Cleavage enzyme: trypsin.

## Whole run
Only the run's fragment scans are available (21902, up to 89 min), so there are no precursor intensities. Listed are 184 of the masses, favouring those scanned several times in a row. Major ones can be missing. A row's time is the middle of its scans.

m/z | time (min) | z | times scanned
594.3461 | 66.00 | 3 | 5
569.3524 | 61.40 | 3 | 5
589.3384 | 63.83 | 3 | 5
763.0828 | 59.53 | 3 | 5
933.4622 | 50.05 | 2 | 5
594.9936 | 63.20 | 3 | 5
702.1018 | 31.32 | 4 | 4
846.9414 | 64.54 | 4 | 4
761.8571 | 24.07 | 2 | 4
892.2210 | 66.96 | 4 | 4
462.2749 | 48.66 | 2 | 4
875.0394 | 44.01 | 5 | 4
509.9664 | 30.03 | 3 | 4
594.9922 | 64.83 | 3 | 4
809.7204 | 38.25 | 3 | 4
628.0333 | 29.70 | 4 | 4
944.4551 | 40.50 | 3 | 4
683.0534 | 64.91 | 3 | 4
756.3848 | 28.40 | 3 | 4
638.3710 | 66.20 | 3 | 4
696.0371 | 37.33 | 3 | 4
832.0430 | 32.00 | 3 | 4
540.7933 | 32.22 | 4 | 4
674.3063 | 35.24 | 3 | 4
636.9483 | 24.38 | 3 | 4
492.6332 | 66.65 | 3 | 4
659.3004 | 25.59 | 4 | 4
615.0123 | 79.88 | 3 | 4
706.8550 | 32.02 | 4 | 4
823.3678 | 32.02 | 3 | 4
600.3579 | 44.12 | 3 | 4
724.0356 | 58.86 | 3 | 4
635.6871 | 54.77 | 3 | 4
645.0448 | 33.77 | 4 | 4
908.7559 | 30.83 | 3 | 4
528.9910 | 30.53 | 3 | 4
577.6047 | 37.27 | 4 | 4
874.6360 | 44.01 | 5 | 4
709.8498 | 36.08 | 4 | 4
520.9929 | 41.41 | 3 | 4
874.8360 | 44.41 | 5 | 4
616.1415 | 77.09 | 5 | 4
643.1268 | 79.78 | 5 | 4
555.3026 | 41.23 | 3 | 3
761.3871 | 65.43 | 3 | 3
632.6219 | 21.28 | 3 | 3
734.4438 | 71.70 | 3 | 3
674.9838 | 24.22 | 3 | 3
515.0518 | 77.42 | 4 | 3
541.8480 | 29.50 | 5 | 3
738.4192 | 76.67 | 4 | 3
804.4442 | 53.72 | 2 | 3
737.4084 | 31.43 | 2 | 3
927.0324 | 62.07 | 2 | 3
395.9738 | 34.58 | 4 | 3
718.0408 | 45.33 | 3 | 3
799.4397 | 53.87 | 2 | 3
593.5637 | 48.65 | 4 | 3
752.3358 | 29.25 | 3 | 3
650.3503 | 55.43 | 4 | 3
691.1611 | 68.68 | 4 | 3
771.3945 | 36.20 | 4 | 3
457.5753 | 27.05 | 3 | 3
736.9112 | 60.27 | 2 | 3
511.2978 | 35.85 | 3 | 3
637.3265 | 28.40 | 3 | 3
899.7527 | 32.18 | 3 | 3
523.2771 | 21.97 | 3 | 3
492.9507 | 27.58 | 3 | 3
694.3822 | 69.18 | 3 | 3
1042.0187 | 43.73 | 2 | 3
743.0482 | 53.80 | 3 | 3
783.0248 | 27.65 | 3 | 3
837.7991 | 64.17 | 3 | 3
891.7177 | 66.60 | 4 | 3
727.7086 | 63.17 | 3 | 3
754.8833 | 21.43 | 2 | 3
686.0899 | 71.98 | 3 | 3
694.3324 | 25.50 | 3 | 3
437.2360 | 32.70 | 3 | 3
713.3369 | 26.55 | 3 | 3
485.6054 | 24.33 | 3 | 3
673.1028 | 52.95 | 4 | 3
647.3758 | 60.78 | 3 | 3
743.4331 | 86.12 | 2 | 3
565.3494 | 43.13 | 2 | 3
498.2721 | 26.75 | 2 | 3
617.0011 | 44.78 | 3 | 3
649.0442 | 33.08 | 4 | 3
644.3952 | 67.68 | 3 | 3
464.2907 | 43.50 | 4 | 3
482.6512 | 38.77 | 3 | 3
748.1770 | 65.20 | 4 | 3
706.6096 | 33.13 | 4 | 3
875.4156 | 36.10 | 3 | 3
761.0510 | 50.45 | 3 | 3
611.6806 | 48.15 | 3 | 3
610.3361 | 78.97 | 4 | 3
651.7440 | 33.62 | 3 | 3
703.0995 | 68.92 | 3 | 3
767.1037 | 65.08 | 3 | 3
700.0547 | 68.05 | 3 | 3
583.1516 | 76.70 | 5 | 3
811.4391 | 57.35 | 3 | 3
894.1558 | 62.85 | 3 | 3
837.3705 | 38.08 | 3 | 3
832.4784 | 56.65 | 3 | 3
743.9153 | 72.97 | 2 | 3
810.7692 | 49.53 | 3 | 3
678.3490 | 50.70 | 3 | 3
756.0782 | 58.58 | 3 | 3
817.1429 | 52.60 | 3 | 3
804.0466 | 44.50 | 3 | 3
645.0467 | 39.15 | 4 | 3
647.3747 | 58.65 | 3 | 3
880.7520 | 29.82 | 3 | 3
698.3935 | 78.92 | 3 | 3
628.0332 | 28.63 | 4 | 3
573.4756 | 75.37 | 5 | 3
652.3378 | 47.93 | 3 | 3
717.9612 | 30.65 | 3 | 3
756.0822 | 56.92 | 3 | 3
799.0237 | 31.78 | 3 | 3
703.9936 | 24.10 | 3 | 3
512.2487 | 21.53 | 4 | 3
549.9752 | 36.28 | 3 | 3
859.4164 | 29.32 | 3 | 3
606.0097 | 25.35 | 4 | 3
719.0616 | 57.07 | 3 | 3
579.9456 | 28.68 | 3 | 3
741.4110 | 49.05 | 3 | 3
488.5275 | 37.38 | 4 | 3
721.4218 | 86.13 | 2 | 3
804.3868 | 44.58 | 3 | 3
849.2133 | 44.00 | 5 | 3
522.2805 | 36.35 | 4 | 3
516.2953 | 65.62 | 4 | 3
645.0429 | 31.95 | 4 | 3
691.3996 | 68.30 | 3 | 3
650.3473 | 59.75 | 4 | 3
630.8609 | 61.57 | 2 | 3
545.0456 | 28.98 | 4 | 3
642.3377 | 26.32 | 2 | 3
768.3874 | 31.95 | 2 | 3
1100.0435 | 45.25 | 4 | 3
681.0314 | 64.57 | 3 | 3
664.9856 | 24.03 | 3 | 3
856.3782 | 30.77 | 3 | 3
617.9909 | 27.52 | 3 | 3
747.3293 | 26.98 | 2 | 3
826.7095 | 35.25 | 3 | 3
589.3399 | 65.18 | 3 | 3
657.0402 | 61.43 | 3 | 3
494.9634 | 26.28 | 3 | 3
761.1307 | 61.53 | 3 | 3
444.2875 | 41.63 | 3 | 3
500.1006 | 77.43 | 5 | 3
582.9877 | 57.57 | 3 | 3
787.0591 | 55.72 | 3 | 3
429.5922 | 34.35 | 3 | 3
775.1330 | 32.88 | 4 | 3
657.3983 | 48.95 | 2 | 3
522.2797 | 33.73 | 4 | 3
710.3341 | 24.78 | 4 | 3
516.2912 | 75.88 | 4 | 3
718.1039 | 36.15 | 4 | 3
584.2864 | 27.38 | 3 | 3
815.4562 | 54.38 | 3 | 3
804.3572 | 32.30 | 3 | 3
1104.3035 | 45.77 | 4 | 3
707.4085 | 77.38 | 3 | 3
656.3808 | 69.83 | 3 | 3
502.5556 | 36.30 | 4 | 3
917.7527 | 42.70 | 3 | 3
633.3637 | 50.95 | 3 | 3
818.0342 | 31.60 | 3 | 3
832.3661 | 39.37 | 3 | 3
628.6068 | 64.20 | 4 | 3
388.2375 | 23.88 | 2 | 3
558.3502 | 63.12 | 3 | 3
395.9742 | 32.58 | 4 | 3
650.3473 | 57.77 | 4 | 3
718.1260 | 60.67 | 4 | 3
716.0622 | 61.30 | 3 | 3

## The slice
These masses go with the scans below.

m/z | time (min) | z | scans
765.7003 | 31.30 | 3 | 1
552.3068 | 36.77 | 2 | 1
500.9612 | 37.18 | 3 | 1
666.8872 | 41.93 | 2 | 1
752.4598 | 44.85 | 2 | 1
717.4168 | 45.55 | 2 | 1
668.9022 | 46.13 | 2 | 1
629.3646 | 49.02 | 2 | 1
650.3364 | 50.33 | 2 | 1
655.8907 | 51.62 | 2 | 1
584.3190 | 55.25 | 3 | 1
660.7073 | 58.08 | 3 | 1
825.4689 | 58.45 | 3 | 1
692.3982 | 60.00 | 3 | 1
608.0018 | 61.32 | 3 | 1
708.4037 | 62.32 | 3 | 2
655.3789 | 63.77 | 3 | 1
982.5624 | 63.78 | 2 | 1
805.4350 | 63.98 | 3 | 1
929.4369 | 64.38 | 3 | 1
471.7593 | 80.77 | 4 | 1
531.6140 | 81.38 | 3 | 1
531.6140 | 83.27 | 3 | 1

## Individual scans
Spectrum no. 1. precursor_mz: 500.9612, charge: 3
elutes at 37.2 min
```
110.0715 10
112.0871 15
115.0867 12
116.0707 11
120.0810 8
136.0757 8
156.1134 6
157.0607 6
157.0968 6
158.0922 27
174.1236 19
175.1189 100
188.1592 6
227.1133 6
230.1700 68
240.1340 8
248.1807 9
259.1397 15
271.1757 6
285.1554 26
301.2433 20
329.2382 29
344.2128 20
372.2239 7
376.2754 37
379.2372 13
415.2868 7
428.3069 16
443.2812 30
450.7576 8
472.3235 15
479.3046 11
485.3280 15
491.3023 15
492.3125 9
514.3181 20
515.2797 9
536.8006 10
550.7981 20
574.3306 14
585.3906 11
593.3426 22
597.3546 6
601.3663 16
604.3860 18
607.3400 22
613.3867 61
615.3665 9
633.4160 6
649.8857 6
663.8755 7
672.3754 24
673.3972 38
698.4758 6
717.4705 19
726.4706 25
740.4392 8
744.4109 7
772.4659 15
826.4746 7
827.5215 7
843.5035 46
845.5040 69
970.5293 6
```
Explained peaks:
| m/z | ion |
|---|---|
| 175.1189 | y1 |
| 472.3235 | y4 |
| 601.3663 | y5 |
| 379.2372 | y6++ |
| 344.2128 | b1 |
| 443.2812 | b2 |
| 514.3181 | b3 |
| 615.3665 | b4 |
| 744.4109 | b5 |
| 450.7576 | b6++ |
| 515.2797 | b7++ |
| 550.7981 | b8++ |
| 607.3400 | b9++ |
| 663.8755 | b10++ |
| 158.0922 | y1-NH3 |
| 271.1757 | y2-NH3 |
| 740.4392 | y6-NH3 |
| 970.5293 | y8-NH3 |
| 597.3546 | b4-H2O |
| 415.2868 | a2 |
| 112.0871 | immonium R-NH3 |
| 230.1700 | tag ion |
Assignment: (+229.16)-NVATEREALLR - secure, 99%
Apparently also in the isolation window: (+229.16)-VVGQLTR [z=2] - b2 428.3069, b3 485.3280, y5 574.3306, b4 613.3867, y6 673.3972, b5 726.4706, b6 827.5215

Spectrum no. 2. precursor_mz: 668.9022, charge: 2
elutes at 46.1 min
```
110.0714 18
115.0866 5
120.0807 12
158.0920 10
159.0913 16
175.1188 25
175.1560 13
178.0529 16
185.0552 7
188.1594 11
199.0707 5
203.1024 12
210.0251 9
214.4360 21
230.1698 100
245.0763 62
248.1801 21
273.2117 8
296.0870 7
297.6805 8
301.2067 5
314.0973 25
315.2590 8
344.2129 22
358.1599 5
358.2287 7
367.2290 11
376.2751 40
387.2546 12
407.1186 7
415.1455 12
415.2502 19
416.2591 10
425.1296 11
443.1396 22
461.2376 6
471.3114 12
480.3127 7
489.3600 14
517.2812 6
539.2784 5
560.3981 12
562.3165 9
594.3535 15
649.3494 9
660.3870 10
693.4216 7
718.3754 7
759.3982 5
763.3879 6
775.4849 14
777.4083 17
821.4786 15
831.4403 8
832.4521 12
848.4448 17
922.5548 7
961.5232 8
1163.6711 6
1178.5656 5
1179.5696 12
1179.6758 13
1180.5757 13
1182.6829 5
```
Explained peaks:
| m/z | ion |
|---|---|
| 376.2751 | y1 |
| 489.3600 | y2 |
| 560.3981 | y3 |
| 775.4849 | y5 |
| 922.5548 | y6 |
| 344.2129 | b1 |
| 415.2502 | b2 |
| 562.3165 | b3 |
| 649.3494 | b4 |
| 777.4083 | b5 |
| 848.4448 | b6 |
| 961.5232 | b7 |
| 759.3982 | b5-H2O |
| 387.2546 | a2 |
| 660.3870 | prec-NH3++ |
| 120.0807 | immonium F |
| 230.1698 | tag ion |
Assignment: (+229.16)-NAFSQALK(+229.16) - secure, 99%

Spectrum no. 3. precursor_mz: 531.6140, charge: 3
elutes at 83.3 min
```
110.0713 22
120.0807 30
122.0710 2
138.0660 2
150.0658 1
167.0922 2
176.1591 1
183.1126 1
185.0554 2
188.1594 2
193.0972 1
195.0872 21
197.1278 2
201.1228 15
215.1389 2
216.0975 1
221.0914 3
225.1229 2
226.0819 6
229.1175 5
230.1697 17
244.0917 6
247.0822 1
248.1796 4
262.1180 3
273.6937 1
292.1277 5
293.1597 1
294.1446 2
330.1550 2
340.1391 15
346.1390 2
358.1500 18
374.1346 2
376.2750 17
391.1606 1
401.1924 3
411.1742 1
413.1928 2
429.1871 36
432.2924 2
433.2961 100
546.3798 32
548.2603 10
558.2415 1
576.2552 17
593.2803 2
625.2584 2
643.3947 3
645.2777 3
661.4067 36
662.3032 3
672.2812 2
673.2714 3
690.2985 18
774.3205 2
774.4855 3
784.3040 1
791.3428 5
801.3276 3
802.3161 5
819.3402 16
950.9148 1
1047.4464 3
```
Explained peaks:
| m/z | ion |
|---|---|
| 376.2750 | y1 |
| 433.2961 | y2 |
| 546.3798 | y3 |
| 273.6937 | y3++ |
| 661.4067 | y4 |
| 774.4855 | y5 |
| 195.0872 | b2 |
| 358.1500 | b3 |
| 429.1871 | b4 |
| 576.2552 | b5 |
| 690.2985 | b6 |
| 819.3402 | b7 |
| 1047.4464 | b9 |
| 643.3947 | y4-H2O |
| 340.1391 | b3-H2O |
| 411.1742 | b4-H2O |
| 558.2415 | b5-H2O |
| 672.2812 | b6-H2O |
| 673.2714 | b6-NH3 |
| 801.3276 | b7-H2O |
| 802.3161 | b7-NH3 |
| 167.0922 | a2 |
| 330.1550 | a3 |
| 401.1924 | a4 |
| 548.2603 | a5 |
| 662.3032 | a6 |
| 791.3428 | a7 |
| 193.0972 | GY-CO internal |
| 201.1228 | LD-CO internal |
| 216.0975 | NE-CO internal |
| 221.0914 | GY internal |
| 226.0819 | NE-H2O internal |
| 229.1175 | LD internal |
| 244.0917 | NE internal |
| 262.1180 | FN internal |
| 292.1277 | GYA internal |
| 391.1606 | FNE internal |
| 110.0713 | immonium H |
| 120.0807 | immonium F |
| 230.1697 | tag ion |
Assignment: HGYAFNELDLGK(+229.16) - secure, 99%

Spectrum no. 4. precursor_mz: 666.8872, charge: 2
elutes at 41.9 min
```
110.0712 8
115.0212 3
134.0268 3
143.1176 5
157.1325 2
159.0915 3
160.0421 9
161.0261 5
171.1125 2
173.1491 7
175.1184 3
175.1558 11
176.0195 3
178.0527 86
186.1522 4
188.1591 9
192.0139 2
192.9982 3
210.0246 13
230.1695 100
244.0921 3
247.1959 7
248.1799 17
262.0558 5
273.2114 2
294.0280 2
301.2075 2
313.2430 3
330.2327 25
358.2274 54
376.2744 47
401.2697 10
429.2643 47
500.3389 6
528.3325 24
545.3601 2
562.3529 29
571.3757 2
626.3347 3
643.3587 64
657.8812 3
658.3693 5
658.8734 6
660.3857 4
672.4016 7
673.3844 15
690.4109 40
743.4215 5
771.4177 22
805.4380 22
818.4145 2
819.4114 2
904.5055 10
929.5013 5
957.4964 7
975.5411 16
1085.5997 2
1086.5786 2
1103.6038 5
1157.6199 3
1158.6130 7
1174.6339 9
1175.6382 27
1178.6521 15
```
Explained peaks:
| m/z | ion |
|---|---|
| 376.2744 | y1 |
| 562.3529 | y2 |
| 690.4109 | y3 |
| 805.4380 | y4 |
| 904.5055 | y5 |
| 975.5411 | y6 |
| 358.2274 | b1 |
| 429.2643 | b2 |
| 528.3325 | b3 |
| 643.3587 | b4 |
| 771.4177 | b5 |
| 957.4964 | b6 |
| 672.4016 | y3-H2O |
| 673.3844 | y3-NH3 |
| 626.3347 | b4-NH3 |
| 330.2327 | a1 |
| 401.2697 | a2 |
| 500.3389 | a3 |
| 743.4215 | a5 |
| 929.5013 | a6 |
| 657.8812 | prec-H2O++ |
| 658.3693 | prec-NH3++ |
| 143.1176 | AV-CO internal |
| 171.1125 | AV internal |
| 244.0921 | DQ internal |
| 159.0915 | immonium W |
| 230.1695 | tag ion |
| 658.8734 | prec-NH3++ iso1 |
Assignment: (+229.16)-QAVDQWK(+229.16) - secure, 99%

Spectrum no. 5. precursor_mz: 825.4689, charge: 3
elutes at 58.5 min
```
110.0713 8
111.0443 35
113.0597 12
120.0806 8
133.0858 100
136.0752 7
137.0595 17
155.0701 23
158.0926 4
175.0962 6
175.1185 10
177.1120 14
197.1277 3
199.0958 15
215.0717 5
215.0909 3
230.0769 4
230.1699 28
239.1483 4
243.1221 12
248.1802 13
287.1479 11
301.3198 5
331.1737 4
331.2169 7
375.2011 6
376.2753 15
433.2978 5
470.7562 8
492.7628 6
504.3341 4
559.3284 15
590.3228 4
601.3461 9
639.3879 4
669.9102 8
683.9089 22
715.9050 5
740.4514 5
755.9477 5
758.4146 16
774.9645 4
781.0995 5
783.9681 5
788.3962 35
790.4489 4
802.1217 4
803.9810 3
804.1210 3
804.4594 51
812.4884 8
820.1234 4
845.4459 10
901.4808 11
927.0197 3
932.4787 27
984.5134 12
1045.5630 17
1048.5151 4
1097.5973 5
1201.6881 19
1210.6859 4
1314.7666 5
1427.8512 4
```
Explained peaks: no assignments
Assignment: unknown

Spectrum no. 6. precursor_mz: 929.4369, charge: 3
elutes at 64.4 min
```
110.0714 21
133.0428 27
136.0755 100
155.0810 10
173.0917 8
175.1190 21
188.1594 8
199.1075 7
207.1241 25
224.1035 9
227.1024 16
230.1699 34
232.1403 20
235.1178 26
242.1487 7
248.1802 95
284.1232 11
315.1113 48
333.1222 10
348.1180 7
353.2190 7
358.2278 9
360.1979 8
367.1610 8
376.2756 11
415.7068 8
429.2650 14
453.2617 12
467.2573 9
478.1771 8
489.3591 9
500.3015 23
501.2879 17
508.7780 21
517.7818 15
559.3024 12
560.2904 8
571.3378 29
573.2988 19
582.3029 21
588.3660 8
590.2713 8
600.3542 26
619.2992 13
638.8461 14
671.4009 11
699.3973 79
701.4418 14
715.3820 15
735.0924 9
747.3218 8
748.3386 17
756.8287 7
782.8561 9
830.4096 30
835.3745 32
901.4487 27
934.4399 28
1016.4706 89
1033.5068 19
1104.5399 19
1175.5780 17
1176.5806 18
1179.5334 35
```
Explained peaks:
| m/z | ion |
|---|---|
| 175.1190 | y1 |
| 232.1403 | y2 |
| 360.1979 | y3 |
| 619.2992 | y5 |
| 748.3386 | y6 |
| 835.3745 | y7 |
| 934.4399 | y8 |
| 1033.5068 | y9 |
| 1104.5399 | y10 |
| 1175.5780 | y11 |
| 501.2879 | b3 |
| 600.3542 | b4 |
| 715.3820 | b5 |
| 830.4096 | b6 |
| 901.4487 | b7 |
| 1016.4706 | b8 |
| 1179.5334 | b9 |
| 242.1487 | VAA internal |
| 315.1113 | C(+57.02)AT-H2O internal |
| 333.1222 | C(+57.02)AT internal |
| 133.0428 | immonium C(cam) |
| 136.0755 | immonium Y |
| 230.1699 | tag ion |
| 1176.5806 | y11 iso1 |
Assignment: (+229.16)-AAEVDDADYC(+57.02)ATVAAVVSEQMQGR with an M+1 precursor - secure, 99%

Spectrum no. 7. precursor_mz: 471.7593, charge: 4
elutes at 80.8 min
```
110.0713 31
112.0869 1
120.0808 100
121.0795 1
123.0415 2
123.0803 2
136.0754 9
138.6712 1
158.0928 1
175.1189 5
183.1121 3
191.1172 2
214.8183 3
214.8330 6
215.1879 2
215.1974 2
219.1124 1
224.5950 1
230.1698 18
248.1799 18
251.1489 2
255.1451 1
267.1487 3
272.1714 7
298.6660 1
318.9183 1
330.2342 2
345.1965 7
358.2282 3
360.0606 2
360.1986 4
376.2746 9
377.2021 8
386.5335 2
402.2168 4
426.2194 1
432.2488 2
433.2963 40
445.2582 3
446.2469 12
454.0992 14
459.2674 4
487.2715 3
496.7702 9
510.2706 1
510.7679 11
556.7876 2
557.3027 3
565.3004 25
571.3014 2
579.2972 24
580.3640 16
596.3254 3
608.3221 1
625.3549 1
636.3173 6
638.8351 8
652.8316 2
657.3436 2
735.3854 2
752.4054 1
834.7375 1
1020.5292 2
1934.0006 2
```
Explained peaks:
| m/z | ion |
|---|---|
| 376.2746 | y1 |
| 433.2963 | y2 |
| 580.3640 | y3 |
| 345.1965 | b1 |
| 402.2168 | b2 |
| 636.3173 | b4 |
| 735.3854 | b5 |
| 446.2469 | b6++ |
| 1020.5292 | b7 |
| 510.7679 | b7++ |
| 579.2972 | b8++ |
| 386.5335 | b8+++ |
| 652.8316 | b9++ |
| 445.2582 | a3 |
| 608.3221 | a4 |
| 110.0713 | immonium H |
| 112.0869 | immonium R-NH3 |
| 120.0808 | immonium F |
| 136.0754 | immonium Y |
| 230.1698 | tag ion |
Assignment: (+229.16)-DGAYVREHFFGK(+229.16) - secure, 99%

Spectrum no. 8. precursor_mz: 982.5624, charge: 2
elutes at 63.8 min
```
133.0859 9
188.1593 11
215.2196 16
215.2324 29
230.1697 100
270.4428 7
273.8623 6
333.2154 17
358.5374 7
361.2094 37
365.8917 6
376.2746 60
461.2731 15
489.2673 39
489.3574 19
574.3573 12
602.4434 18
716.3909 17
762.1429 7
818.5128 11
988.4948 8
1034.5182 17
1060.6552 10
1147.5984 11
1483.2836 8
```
Explained peaks:
| m/z | ion |
|---|---|
| 376.2746 | y1 |
| 489.3574 | y2 |
| 602.4434 | y3 |
| 818.5128 | y5 |
| 1060.6552 | y7 |
| 361.2094 | b1 |
| 489.2673 | b2 |
| 716.3909 | b4 |
| 333.2154 | a1 |
| 461.2731 | a2 |
| 574.3573 | a3 |
| 230.1697 | tag ion |
Assignment: (+229.16)-MQLNSTEISELIK(+229.16) - secure, 99%

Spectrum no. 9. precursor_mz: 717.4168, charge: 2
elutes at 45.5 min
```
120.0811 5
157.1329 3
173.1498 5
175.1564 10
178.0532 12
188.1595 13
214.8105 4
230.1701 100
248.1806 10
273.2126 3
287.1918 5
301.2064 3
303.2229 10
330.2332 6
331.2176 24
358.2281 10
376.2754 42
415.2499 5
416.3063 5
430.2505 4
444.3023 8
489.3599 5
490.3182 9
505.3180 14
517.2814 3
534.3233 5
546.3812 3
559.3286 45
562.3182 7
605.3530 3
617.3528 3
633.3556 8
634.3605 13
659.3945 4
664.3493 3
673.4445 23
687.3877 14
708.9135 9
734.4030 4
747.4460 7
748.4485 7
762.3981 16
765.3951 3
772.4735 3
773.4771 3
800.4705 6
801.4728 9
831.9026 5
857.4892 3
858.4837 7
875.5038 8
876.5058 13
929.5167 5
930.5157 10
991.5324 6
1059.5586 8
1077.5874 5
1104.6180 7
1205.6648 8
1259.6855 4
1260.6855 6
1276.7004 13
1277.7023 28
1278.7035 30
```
Explained peaks:
| m/z | ion |
|---|---|
| 376.2754 | y1 |
| 505.3180 | y2 |
| 634.3605 | y3 |
| 747.4460 | y4 |
| 875.5038 | y5 |
| 331.2176 | b1 |
| 444.3023 | b2 |
| 559.3286 | b3 |
| 687.3877 | b4 |
| 800.4705 | b5 |
| 929.5167 | b6 |
| 857.4892 | y5-H2O |
| 858.4837 | y5-NH3 |
| 303.2229 | a1 |
| 416.3063 | a2 |
| 659.3945 | a4 |
| 772.4735 | a5 |
| 230.1701 | tag ion |
Assignment: (+229.16)-TLDQLEEK(+229.16) - secure, 99%

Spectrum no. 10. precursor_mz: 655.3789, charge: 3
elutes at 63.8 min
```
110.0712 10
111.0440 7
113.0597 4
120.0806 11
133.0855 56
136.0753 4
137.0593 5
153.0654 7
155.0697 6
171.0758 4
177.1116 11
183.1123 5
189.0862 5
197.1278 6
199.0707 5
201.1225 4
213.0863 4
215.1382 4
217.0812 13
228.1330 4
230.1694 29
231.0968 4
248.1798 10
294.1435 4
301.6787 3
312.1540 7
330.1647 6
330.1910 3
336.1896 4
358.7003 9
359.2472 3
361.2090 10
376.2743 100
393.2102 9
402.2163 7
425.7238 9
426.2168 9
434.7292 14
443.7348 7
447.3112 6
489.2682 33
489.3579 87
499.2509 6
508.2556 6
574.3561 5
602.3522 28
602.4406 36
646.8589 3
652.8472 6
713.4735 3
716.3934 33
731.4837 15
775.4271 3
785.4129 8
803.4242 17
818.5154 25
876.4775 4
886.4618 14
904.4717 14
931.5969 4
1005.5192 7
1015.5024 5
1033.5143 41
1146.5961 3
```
The same neutral mass as scan 8, in a different charge state and at about the same time. Recurring here: that scan's b1, b2, b4, y1, y2, y3 and y5.
Explained peaks:
| m/z | ion |
|---|---|
| 376.2743 | y1 |
| 489.3579 | y2 |
| 602.4406 | y3 |
| 731.4837 | y4 |
| 818.5154 | y5 |
| 931.5969 | y6 |
| 361.2090 | b1 |
| 489.2682 | b2 |
| 602.3522 | b3 |
| 716.3934 | b4 |
| 803.4242 | b5 |
| 904.4717 | b6 |
| 1033.5143 | b7 |
| 1146.5961 | b8 |
| 359.2472 | y1-NH3 |
| 713.4735 | y4-H2O |
| 785.4129 | b5-H2O |
| 886.4618 | b6-H2O |
| 1015.5024 | b7-H2O |
| 574.3561 | a3 |
| 775.4271 | a5 |
| 876.4775 | a6 |
| 1005.5192 | a7 |
| 171.0758 | ST-H2O internal |
| 183.1123 | IS-H2O internal |
| 189.0862 | ST internal |
| 199.0707 | SE-H2O internal |
| 201.1225 | IS internal |
| 213.0863 | TE-H2O internal |
| 217.0812 | SE internal |
| 228.1330 | LN internal |
| 231.0968 | TE internal |
| 312.1540 | EIS-H2O internal |
| 330.1647 | EIS internal |
| 230.1694 | tag ion |
Assignment: (+229.16)-MQLNSTEISELIK(+229.16) - secure, 99%

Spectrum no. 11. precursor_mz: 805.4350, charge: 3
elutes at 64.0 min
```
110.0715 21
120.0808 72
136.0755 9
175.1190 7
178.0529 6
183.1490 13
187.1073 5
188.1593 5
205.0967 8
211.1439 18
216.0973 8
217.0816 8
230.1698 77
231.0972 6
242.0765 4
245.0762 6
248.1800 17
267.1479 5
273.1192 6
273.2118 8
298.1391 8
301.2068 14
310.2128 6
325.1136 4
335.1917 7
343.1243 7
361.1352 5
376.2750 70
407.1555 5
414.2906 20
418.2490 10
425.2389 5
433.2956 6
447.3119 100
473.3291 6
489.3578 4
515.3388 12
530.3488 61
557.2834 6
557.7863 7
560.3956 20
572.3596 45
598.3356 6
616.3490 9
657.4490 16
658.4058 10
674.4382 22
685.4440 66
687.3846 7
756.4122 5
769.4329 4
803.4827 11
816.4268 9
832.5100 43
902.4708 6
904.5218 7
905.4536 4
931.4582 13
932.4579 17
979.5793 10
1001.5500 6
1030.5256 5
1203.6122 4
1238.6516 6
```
Explained peaks:
| m/z | ion |
|---|---|
| 376.2750 | y1 |
| 447.3119 | y2 |
| 560.3956 | y3 |
| 674.4382 | y4 |
| 803.4827 | y5 |
| 904.5218 | y6 |
| 301.2068 | b1 |
| 414.2906 | b2 |
| 515.3388 | b3 |
| 572.3596 | b4 |
| 685.4440 | b5 |
| 832.5100 | b6 |
| 979.5793 | b7 |
| 1238.6516 | b10 |
| 1001.5500 | y7-NH3 |
| 273.2118 | a1 |
| 657.4490 | a5 |
| 205.0967 | FG internal |
| 216.0973 | NT internal |
| 217.0816 | DT internal |
| 231.0972 | TE internal |
| 273.1192 | TGN internal |
| 361.1352 | GSDT internal |
| 407.1555 | FGSD internal |
| 120.0808 | immonium F |
| 230.1698 | tag ion |
Assignment: (+229.16)-AITGIFFGSDTGNTENIAK(+229.16) - secure, 99%

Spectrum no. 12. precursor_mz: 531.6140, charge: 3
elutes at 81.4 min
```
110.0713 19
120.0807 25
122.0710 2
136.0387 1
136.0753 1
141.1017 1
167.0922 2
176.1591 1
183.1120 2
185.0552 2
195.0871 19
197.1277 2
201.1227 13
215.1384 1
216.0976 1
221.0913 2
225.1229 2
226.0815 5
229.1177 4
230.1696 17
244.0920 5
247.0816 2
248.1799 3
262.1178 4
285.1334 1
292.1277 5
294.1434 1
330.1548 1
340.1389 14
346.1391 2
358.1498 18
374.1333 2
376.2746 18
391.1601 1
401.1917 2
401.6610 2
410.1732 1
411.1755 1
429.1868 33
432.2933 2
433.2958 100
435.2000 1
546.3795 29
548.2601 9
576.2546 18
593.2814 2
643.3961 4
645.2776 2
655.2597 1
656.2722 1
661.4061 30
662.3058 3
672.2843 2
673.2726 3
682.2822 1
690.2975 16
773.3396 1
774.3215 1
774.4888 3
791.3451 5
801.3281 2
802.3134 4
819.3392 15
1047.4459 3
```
The same precursor as scan 3, but 2 min earlier. The peaks in common include that scan's b6, b7, b9, y1, y2, y3, y4 and y5.
Explained peaks:
| m/z | ion |
|---|---|
| 376.2746 | y1 |
| 433.2958 | y2 |
| 546.3795 | y3 |
| 661.4061 | y4 |
| 774.4888 | y5 |
| 195.0871 | b2 |
| 358.1498 | b3 |
| 429.1868 | b4 |
| 576.2546 | b5 |
| 690.2975 | b6 |
| 819.3392 | b7 |
| 410.1732 | b7++ |
| 1047.4459 | b9 |
| 643.3961 | y4-H2O |
| 340.1389 | b3-H2O |
| 411.1755 | b4-H2O |
| 672.2843 | b6-H2O |
| 673.2726 | b6-NH3 |
| 801.3281 | b7-H2O |
| 802.3134 | b7-NH3 |
| 401.6610 | b7-NH3++ |
| 167.0922 | a2 |
| 330.1548 | a3 |
| 401.1917 | a4 |
| 548.2601 | a5 |
| 662.3058 | a6 |
| 791.3451 | a7 |
| 201.1227 | LD-CO internal |
| 216.0976 | NE-CO internal |
| 221.0913 | GY internal |
| 226.0815 | NE-H2O internal |
| 229.1177 | LD internal |
| 244.0920 | NE internal |
| 262.1178 | FN internal |
| 292.1277 | GYA internal |
| 391.1601 | FNE internal |
| 110.0713 | immonium H |
| 120.0807 | immonium F |
| 136.0753 | immonium Y |
| 230.1696 | tag ion |
Assignment: HGYAFNELDLGK(+229.16) - secure, 99%

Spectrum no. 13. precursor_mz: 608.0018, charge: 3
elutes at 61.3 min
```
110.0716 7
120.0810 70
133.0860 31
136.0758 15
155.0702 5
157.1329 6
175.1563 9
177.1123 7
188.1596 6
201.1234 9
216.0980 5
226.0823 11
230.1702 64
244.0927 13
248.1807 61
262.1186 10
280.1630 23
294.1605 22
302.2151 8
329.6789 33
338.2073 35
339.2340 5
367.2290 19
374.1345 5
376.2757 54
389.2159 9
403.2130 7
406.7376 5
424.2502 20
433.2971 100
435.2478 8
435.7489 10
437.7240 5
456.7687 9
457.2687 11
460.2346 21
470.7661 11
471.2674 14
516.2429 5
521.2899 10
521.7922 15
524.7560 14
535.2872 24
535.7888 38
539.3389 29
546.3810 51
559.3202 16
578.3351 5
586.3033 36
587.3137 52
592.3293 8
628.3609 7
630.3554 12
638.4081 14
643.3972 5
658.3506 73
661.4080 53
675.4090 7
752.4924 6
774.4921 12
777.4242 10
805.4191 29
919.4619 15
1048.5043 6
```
Compared with scan 3, the neutral mass is about 229.16 Da heavier. Shared peaks include that scan's y1, y2, y3, y4 and y5. Moved by the same mass: scan 3's b2 to 424.2502, b3 to 587.3137, b4 to 658.3506, b5 to 805.4191, b6 to 919.4619.
Explained peaks:
| m/z | ion |
|---|---|
| 376.2757 | y1 |
| 433.2971 | y2 |
| 546.3810 | y3 |
| 661.4080 | y4 |
| 774.4921 | y5 |
| 367.2290 | b1 |
| 424.2502 | b2 |
| 587.3137 | b3 |
| 294.1605 | b3++ |
| 658.3506 | b4 |
| 329.6789 | b4++ |
| 805.4191 | b5 |
| 403.2130 | b5++ |
| 919.4619 | b6 |
| 460.2346 | b6++ |
| 1048.5043 | b7 |
| 524.7560 | b7++ |
| 643.3972 | y4-H2O |
| 516.2429 | b7-NH3++ |
| 339.2340 | a1 |
| 559.3202 | a3 |
| 630.3554 | a4 |
| 777.4242 | a5 |
| 216.0980 | NE-CO internal |
| 226.0823 | NE-H2O internal |
| 244.0927 | NE internal |
| 262.1186 | FN internal |
| 110.0716 | immonium H |
| 120.0810 | immonium F |
| 136.0758 | immonium Y |
| 230.1702 | tag ion |
Assignment: (+229.16)-HGYAFNELDLGK(+229.16) - secure, 99%

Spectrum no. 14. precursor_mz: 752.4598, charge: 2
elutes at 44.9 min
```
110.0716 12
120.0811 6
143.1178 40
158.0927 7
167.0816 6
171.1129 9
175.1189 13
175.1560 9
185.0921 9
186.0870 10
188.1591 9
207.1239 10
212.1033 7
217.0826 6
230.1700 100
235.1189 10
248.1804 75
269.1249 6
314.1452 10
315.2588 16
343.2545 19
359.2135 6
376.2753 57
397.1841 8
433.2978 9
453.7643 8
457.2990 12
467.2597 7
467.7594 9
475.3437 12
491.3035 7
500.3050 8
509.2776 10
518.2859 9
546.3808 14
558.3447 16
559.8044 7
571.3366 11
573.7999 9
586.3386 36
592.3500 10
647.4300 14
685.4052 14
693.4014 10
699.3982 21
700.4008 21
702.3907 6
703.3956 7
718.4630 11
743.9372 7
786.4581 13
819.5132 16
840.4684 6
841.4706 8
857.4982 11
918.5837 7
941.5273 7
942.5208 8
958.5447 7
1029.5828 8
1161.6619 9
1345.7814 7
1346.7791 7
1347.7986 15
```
Explained peaks:
| m/z | ion |
|---|---|
| 376.2753 | y1 |
| 475.3437 | y2 |
| 546.3808 | y3 |
| 647.4300 | y4 |
| 718.4630 | y5 |
| 819.5132 | y6 |
| 918.5837 | y7 |
| 1161.6619 | y9 |
| 343.2545 | b1 |
| 457.2990 | b2 |
| 586.3386 | b3 |
| 685.4052 | b4 |
| 786.4581 | b5 |
| 857.4982 | b6 |
| 958.5447 | b7 |
| 1029.5828 | b8 |
| 840.4684 | b6-NH3 |
| 941.5273 | b7-NH3 |
| 315.2588 | a1 |
| 558.3447 | a3 |
| 743.9372 | prec-NH3++ |
| 230.1700 | tag ion |
Assignment: (+229.16)-INEVTATAVK(+229.16) - secure, 99%

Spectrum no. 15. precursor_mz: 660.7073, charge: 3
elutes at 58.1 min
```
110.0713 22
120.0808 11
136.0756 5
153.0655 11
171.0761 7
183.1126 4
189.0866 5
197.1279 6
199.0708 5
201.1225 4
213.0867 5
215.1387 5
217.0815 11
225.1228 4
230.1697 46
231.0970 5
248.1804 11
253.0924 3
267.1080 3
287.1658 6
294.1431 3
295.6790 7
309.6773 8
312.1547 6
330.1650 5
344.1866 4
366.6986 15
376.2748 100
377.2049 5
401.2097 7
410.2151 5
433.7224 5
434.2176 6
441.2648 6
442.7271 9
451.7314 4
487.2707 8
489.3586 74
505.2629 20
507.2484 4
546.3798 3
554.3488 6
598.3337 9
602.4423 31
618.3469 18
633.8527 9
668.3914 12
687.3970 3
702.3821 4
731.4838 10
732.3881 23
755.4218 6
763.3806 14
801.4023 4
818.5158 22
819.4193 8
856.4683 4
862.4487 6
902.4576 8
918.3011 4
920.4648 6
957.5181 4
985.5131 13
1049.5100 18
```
Relative to scan 10, the neutral mass is about 15.99 Da heavier. Recurring here: that scan's y1, y2, y3, y4 and y5. Moved by the same mass: scan 10's b2 to 505.2629, b3 to 618.3469, b4 to 732.3881, b5 to 819.4193, b6 to 920.4648.
Explained peaks:
| m/z | ion |
|---|---|
| 376.2748 | y1 |
| 489.3586 | y2 |
| 602.4423 | y3 |
| 731.4838 | y4 |
| 818.5158 | y5 |
| 377.2049 | b1 |
| 505.2629 | b2 |
| 618.3469 | b3 |
| 732.3881 | b4 |
| 819.4193 | b5 |
| 920.4648 | b6 |
| 1049.5100 | b7 |
| 441.2648 | b2-CH4SO |
| 554.3488 | b3-CH4SO |
| 668.3914 | b4-CH4SO |
| 755.4218 | b5-CH4SO |
| 856.4683 | b6-CH4SO |
| 902.4576 | b6-H2O |
| 985.5131 | b7-CH4SO |
| 171.0761 | ST-H2O internal |
| 183.1126 | IS-H2O internal |
| 189.0866 | ST internal |
| 199.0708 | SE-H2O internal |
| 201.1225 | IS internal |
| 213.0867 | TE-H2O internal |
| 217.0815 | SE internal |
| 231.0970 | TE internal |
| 312.1547 | EIS-H2O internal |
| 330.1650 | EIS internal |
| 230.1697 | tag ion |
Assignment: (+229.16)-M(+15.99)QLNSTEISELIK(+229.16) - secure, 99%

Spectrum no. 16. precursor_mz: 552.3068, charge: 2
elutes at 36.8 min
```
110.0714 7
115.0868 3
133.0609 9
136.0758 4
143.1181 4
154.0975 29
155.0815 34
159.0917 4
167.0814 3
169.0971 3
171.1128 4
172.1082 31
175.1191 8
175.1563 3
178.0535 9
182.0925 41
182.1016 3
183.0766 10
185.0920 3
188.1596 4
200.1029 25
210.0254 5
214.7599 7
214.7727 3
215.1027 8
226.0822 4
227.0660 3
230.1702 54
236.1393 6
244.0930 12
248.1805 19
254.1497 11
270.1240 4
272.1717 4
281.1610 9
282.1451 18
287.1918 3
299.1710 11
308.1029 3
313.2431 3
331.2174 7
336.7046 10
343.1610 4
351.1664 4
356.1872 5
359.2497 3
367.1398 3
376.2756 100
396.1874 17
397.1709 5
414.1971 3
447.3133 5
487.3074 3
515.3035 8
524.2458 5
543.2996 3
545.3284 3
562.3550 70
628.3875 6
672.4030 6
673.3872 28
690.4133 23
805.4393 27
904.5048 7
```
Against scan 4, this peptide measures about 229.16 Da lighter. Shared peaks include scan 4's y1, y2, y3, y4 and y5. Moved by the same mass: that scan's b2 to 200.1029, b3 to 299.1710, b4 to 414.1971.
Explained peaks:
| m/z | ion |
|---|---|
| 376.2756 | y1 |
| 562.3550 | y2 |
| 690.4133 | y3 |
| 805.4393 | y4 |
| 904.5048 | y5 |
| 200.1029 | b2 |
| 299.1710 | b3 |
| 414.1971 | b4 |
| 359.2497 | y1-NH3 |
| 545.3284 | y2-NH3 |
| 672.4030 | y3-H2O |
| 673.3872 | y3-NH3 |
| 182.0925 | b2-H2O |
| 183.0766 | b2-NH3 |
| 281.1610 | b3-H2O |
| 282.1451 | b3-NH3 |
| 396.1874 | b4-H2O |
| 397.1709 | b4-NH3 |
| 524.2458 | b5-H2O |
| 172.1082 | a2 |
| 543.2996 | prec-H2O++ |
| 143.1181 | AV-CO internal |
| 171.1128 | AV internal |
| 215.1027 | VD internal |
| 244.0930 | DQ internal |
| 343.1610 | VDQ internal |
| 159.0917 | immonium W |
| 230.1702 | tag ion |
Assignment: QAVDQWK(+229.16) - secure, 99%

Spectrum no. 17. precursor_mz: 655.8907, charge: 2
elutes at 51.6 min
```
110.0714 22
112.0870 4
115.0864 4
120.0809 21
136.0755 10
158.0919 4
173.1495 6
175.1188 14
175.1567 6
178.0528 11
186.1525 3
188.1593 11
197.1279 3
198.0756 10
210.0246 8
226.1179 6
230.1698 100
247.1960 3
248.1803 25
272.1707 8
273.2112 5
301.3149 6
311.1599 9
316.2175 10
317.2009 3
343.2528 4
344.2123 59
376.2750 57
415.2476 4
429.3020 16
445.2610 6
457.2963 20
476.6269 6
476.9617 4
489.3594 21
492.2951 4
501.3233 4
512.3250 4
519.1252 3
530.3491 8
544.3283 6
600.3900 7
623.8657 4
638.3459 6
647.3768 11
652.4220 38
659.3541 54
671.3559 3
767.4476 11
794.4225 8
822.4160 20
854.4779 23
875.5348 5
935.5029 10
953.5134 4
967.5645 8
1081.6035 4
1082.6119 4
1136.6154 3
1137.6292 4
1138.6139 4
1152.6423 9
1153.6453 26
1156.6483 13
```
Explained peaks:
| m/z | ion |
|---|---|
| 376.2750 | y1 |
| 489.3594 | y2 |
| 652.4220 | y3 |
| 767.4476 | y4 |
| 854.4779 | y5 |
| 967.5645 | y6 |
| 344.2123 | b1 |
| 457.2963 | b2 |
| 544.3283 | b3 |
| 659.3541 | b4 |
| 822.4160 | b5 |
| 935.5029 | b6 |
| 316.2175 | a1 |
| 429.3020 | a2 |
| 794.4225 | a5 |
| 647.3768 | prec-NH3++ |
| 136.0755 | immonium Y |
| 230.1698 | tag ion |
Assignment: (+229.16)-NISDYLK(+229.16) - uncertain, 50% / (+229.16)-NLSDYIK(+229.16) - uncertain, 50%

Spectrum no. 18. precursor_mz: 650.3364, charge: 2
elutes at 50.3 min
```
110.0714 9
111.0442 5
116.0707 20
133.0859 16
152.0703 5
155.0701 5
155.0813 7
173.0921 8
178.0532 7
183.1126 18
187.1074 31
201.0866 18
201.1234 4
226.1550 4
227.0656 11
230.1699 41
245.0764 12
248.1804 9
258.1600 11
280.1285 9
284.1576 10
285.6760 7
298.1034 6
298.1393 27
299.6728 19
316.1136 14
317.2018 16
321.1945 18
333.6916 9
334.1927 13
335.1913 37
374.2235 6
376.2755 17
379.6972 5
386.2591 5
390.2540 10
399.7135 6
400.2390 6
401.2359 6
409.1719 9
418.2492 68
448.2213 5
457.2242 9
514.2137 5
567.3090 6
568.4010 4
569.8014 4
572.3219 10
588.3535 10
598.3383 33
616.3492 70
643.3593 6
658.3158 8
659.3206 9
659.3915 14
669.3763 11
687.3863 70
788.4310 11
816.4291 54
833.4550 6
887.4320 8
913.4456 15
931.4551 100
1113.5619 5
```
Explained peaks: no assignments
Assignment: not identified

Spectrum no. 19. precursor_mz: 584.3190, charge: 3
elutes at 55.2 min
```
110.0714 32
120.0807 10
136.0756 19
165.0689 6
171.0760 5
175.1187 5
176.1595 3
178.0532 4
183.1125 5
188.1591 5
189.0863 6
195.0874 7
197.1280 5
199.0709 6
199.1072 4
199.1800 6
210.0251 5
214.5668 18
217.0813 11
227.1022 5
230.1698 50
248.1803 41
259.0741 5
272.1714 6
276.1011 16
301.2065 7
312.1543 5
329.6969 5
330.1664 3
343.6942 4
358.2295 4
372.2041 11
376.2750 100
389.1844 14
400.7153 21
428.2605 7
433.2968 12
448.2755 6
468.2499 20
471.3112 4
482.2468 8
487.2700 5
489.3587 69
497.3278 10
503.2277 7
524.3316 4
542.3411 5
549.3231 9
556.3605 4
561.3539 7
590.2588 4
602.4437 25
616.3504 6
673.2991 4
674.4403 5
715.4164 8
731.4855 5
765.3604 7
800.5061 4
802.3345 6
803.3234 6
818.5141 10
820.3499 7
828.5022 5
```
Compared with scan 15, this peptide measures about 229.16 Da lighter. Recurring here: scan 15's y1, y2, y3, y4 and y5. Moved by the same mass: that scan's b2 to 276.1011, b3 to 389.1844, b4 to 503.2277, b5 to 590.2588, b7 to 820.3499.
Explained peaks:
| m/z | ion |
|---|---|
| 376.2750 | y1 |
| 489.3587 | y2 |
| 602.4437 | y3 |
| 731.4855 | y4 |
| 818.5141 | y5 |
| 276.1011 | b2 |
| 389.1844 | b3 |
| 503.2277 | b4 |
| 590.2588 | b5 |
| 820.3499 | b7 |
| 800.5061 | y5-H2O |
| 616.3504 | y9-NH3++ |
| 259.0741 | b2-NH3 |
| 673.2991 | b6-H2O |
| 802.3345 | b7-H2O |
| 803.3234 | b7-NH3 |
| 312.1543 | EIS-H2O internal |
| 330.1664 | EIS internal |
| 230.1698 | tag ion |
Assignment: M(+15.99)QLNSTEISELIK(+229.16) - secure, 99%

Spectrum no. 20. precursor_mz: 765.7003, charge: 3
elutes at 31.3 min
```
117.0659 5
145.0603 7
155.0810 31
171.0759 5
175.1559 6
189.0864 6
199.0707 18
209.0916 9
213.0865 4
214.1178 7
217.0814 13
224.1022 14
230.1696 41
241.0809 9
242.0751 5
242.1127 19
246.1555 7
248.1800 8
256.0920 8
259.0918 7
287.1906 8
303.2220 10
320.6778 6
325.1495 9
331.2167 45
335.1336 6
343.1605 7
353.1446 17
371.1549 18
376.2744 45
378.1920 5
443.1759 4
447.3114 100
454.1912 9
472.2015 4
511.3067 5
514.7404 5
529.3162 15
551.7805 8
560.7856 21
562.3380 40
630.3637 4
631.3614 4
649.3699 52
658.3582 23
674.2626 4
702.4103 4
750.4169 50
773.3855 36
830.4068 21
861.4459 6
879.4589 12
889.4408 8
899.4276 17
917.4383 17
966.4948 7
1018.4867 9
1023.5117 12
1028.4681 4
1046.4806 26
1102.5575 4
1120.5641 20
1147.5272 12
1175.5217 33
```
Explained peaks:
| m/z | ion |
|---|---|
| 376.2744 | y1 |
| 447.3114 | y2 |
| 562.3380 | y3 |
| 649.3699 | y4 |
| 750.4169 | y5 |
| 879.4589 | y6 |
| 966.4948 | y7 |
| 1023.5117 | y8 |
| 1120.5641 | y9 |
| 560.7856 | y9++ |
| 331.2167 | b1 |
| 529.3162 | b3 |
| 658.3582 | b4 |
| 773.3855 | b5 |
| 830.4068 | b6 |
| 917.4383 | b7 |
| 1046.4806 | b8 |
| 1175.5217 | b9 |
| 631.3614 | y4-H2O |
| 861.4459 | y6-H2O |
| 1102.5575 | y9-H2O |
| 551.7805 | y9-H2O++ |
| 511.3067 | b3-H2O |
| 899.4276 | b7-H2O |
| 1028.4681 | b8-H2O |
| 303.2220 | a1 |
| 630.3637 | a4 |
| 889.4408 | a7 |
| 1018.4867 | a8 |
| 1147.5272 | a9 |
| 117.0659 | GS-CO internal |
| 145.0603 | GS internal |
| 155.0810 | PG internal |
| 171.0759 | TS-H2O internal |
| 189.0864 | TS internal |
| 199.0707 | SE-H2O internal |
| 217.0814 | SE internal |
| 224.1022 | PGS-H2O internal |
| 241.0809 | EE-H2O internal |
| 242.1127 | PGS internal |
| 259.0918 | EE internal |
| 371.1549 | EPGS internal |
| 443.1759 | PTED internal |
| 472.2015 | PGSET internal |
| 230.1696 | tag ion |
Assignment: (+229.16)-TPTEDGSEEPGSETSDAK(+229.16) - secure, 99%

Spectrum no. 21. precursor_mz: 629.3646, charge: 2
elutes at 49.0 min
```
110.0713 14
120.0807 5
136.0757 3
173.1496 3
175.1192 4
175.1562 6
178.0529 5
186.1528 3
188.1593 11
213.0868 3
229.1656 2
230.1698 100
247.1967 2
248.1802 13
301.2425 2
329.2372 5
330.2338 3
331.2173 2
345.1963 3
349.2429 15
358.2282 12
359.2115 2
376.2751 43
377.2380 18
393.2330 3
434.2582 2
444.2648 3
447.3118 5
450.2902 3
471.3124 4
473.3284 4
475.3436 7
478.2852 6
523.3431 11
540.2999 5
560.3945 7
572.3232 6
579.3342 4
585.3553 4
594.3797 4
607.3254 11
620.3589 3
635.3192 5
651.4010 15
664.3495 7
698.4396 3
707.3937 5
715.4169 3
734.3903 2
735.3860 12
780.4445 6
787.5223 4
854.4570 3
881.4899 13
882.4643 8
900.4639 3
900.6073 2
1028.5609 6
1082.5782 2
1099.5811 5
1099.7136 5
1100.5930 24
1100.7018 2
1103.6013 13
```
Explained peaks:
| m/z | ion |
|---|---|
| 376.2751 | y1 |
| 523.3431 | y2 |
| 594.3797 | y3 |
| 651.4010 | y4 |
| 780.4445 | y5 |
| 881.4899 | y6 |
| 377.2380 | b1 |
| 478.2852 | b2 |
| 607.3254 | b3 |
| 664.3495 | b4 |
| 735.3860 | b5 |
| 349.2429 | a1 |
| 450.2902 | a2 |
| 579.3342 | a3 |
| 707.3937 | a5 |
| 620.3589 | prec-H2O++ |
| 120.0807 | immonium F |
| 230.1698 | tag ion |
Assignment: (+229.16)-FTEGAFK(+229.16) - secure, 99%

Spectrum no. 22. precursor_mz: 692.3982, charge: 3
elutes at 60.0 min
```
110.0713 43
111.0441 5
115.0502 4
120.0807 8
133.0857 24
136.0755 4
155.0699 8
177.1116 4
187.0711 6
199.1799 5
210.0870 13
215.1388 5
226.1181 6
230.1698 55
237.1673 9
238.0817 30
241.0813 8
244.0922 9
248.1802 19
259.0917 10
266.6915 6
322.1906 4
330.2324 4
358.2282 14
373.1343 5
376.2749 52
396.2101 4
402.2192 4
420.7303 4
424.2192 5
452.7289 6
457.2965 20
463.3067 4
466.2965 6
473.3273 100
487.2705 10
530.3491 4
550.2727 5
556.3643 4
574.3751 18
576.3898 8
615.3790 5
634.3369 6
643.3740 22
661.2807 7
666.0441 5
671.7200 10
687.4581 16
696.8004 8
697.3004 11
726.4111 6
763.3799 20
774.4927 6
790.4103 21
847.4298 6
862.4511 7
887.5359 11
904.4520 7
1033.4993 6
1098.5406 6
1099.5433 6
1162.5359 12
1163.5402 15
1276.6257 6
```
Explained peaks:
| m/z | ion |
|---|---|
| 376.2749 | y1 |
| 473.3273 | y2 |
| 237.1673 | y2++ |
| 574.3751 | y3 |
| 687.4581 | y4 |
| 358.2282 | b1 |
| 457.2965 | b2 |
| 643.3740 | b3 |
| 790.4103 | b4 |
| 847.4298 | b5 |
| 904.4520 | b6 |
| 1033.4993 | b7 |
| 1162.5359 | b8 |
| 556.3643 | y3-H2O |
| 726.4111 | b4-CH4SO |
| 1098.5406 | b8-CH4SO |
| 330.2324 | a1 |
| 615.3790 | a3 |
| 115.0502 | GG internal |
| 187.0711 | GE internal |
| 215.1388 | LT internal |
| 241.0813 | EE-H2O internal |
| 244.0922 | GGE internal |
| 259.0917 | EE internal |
| 373.1343 | GGEE internal |
| 230.1698 | tag ion |
| 1099.5433 | b8-CH4SO iso1 |
| 1163.5402 | b8 iso1 |
Assignment: (+229.16)-QVWM(+15.99)GGEELILTPK(+229.16) - probable, 90%

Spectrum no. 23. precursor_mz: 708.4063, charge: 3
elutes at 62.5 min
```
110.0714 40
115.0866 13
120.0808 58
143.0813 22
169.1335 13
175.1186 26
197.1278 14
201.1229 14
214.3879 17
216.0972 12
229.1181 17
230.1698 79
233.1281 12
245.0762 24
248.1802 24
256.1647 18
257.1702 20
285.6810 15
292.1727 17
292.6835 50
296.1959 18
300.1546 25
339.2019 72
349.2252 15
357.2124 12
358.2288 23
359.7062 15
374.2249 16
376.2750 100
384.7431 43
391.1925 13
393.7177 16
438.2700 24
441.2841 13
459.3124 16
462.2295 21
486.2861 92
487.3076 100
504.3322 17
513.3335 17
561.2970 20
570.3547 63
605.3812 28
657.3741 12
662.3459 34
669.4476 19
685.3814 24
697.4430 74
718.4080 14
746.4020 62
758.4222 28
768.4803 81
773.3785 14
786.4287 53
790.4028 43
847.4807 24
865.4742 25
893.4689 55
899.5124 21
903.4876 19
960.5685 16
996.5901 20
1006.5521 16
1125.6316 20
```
Explained peaks:
| m/z | ion |
|---|---|
| 376.2750 | y1 |
| 513.3335 | y2 |
| 257.1702 | y2++ |
| 570.3547 | y3 |
| 285.6810 | y3++ |
| 685.3814 | y4 |
| 786.4287 | y5 |
| 393.7177 | y5++ |
| 899.5124 | y6 |
| 374.2249 | b2 |
| 487.3076 | b3 |
| 697.4430 | b5 |
| 768.4803 | b6 |
| 996.5901 | b8 |
| 1125.6316 | b9 |
| 865.4742 | b15-H2O++ |
| 459.3124 | a3 |
| 669.4476 | a5 |
| 300.1546 | ALD internal |
| 110.0714 | immonium H |
| 230.1698 | tag ion |
Assignment: (+229.16)-GSLPIALDEVITDGHK(+229.16) - secure, 99%
Apparently also in the isolation window: (+229.16)-QQPYFLNTLQTVASER [z=3] - y1 175.1186, y3 391.1925, y4 462.2295, b2 486.2861, y5 561.2970, y6 662.3459, b4 746.4020, y7 790.4028, b5 893.4689, y8 903.4876, b6 1006.5521

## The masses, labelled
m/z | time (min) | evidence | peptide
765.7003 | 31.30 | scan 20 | (+229.16)-TPTEDGSEEPGSETSDAK(+229.16)
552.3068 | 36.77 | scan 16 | QAVDQWK(+229.16)
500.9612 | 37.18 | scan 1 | (+229.16)-NVATEREALLR
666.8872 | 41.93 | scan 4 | (+229.16)-QAVDQWK(+229.16)
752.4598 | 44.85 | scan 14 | (+229.16)-INEVTATAVK(+229.16)
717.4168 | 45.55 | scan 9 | (+229.16)-TLDQLEEK(+229.16)
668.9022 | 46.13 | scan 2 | (+229.16)-NAFSQALK(+229.16)
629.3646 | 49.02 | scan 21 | (+229.16)-FTEGAFK(+229.16)
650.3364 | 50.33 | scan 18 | unlabelled
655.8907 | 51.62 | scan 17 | (+229.16)-NISDYLK(+229.16) (I or L uncertain)
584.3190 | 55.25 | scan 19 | M(+15.99)QLNSTEISELIK(+229.16)
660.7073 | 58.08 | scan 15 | (+229.16)-M(+15.99)QLNSTEISELIK(+229.16)
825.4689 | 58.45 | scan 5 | unlabelled
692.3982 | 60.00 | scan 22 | (+229.16)-QVWM(+15.99)GGEELILTPK(+229.16)
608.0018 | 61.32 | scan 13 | (+229.16)-HGYAFNELDLGK(+229.16)
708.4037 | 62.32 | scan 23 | (+229.16)-GSLPIALDEVITDGHK(+229.16)
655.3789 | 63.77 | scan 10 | (+229.16)-MQLNSTEISELIK(+229.16)
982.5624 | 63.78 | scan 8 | (+229.16)-MQLNSTEISELIK(+229.16)
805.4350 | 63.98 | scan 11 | (+229.16)-AITGIFFGSDTGNTENIAK(+229.16)
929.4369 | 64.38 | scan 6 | (+229.16)-AAEVDDADYC(+57.02)ATVAAVVSEQMQGR with an M+1 precursor
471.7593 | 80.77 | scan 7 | (+229.16)-DGAYVREHFFGK(+229.16)
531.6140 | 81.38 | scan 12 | HGYAFNELDLGK(+229.16)
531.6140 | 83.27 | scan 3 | HGYAFNELDLGK(+229.16)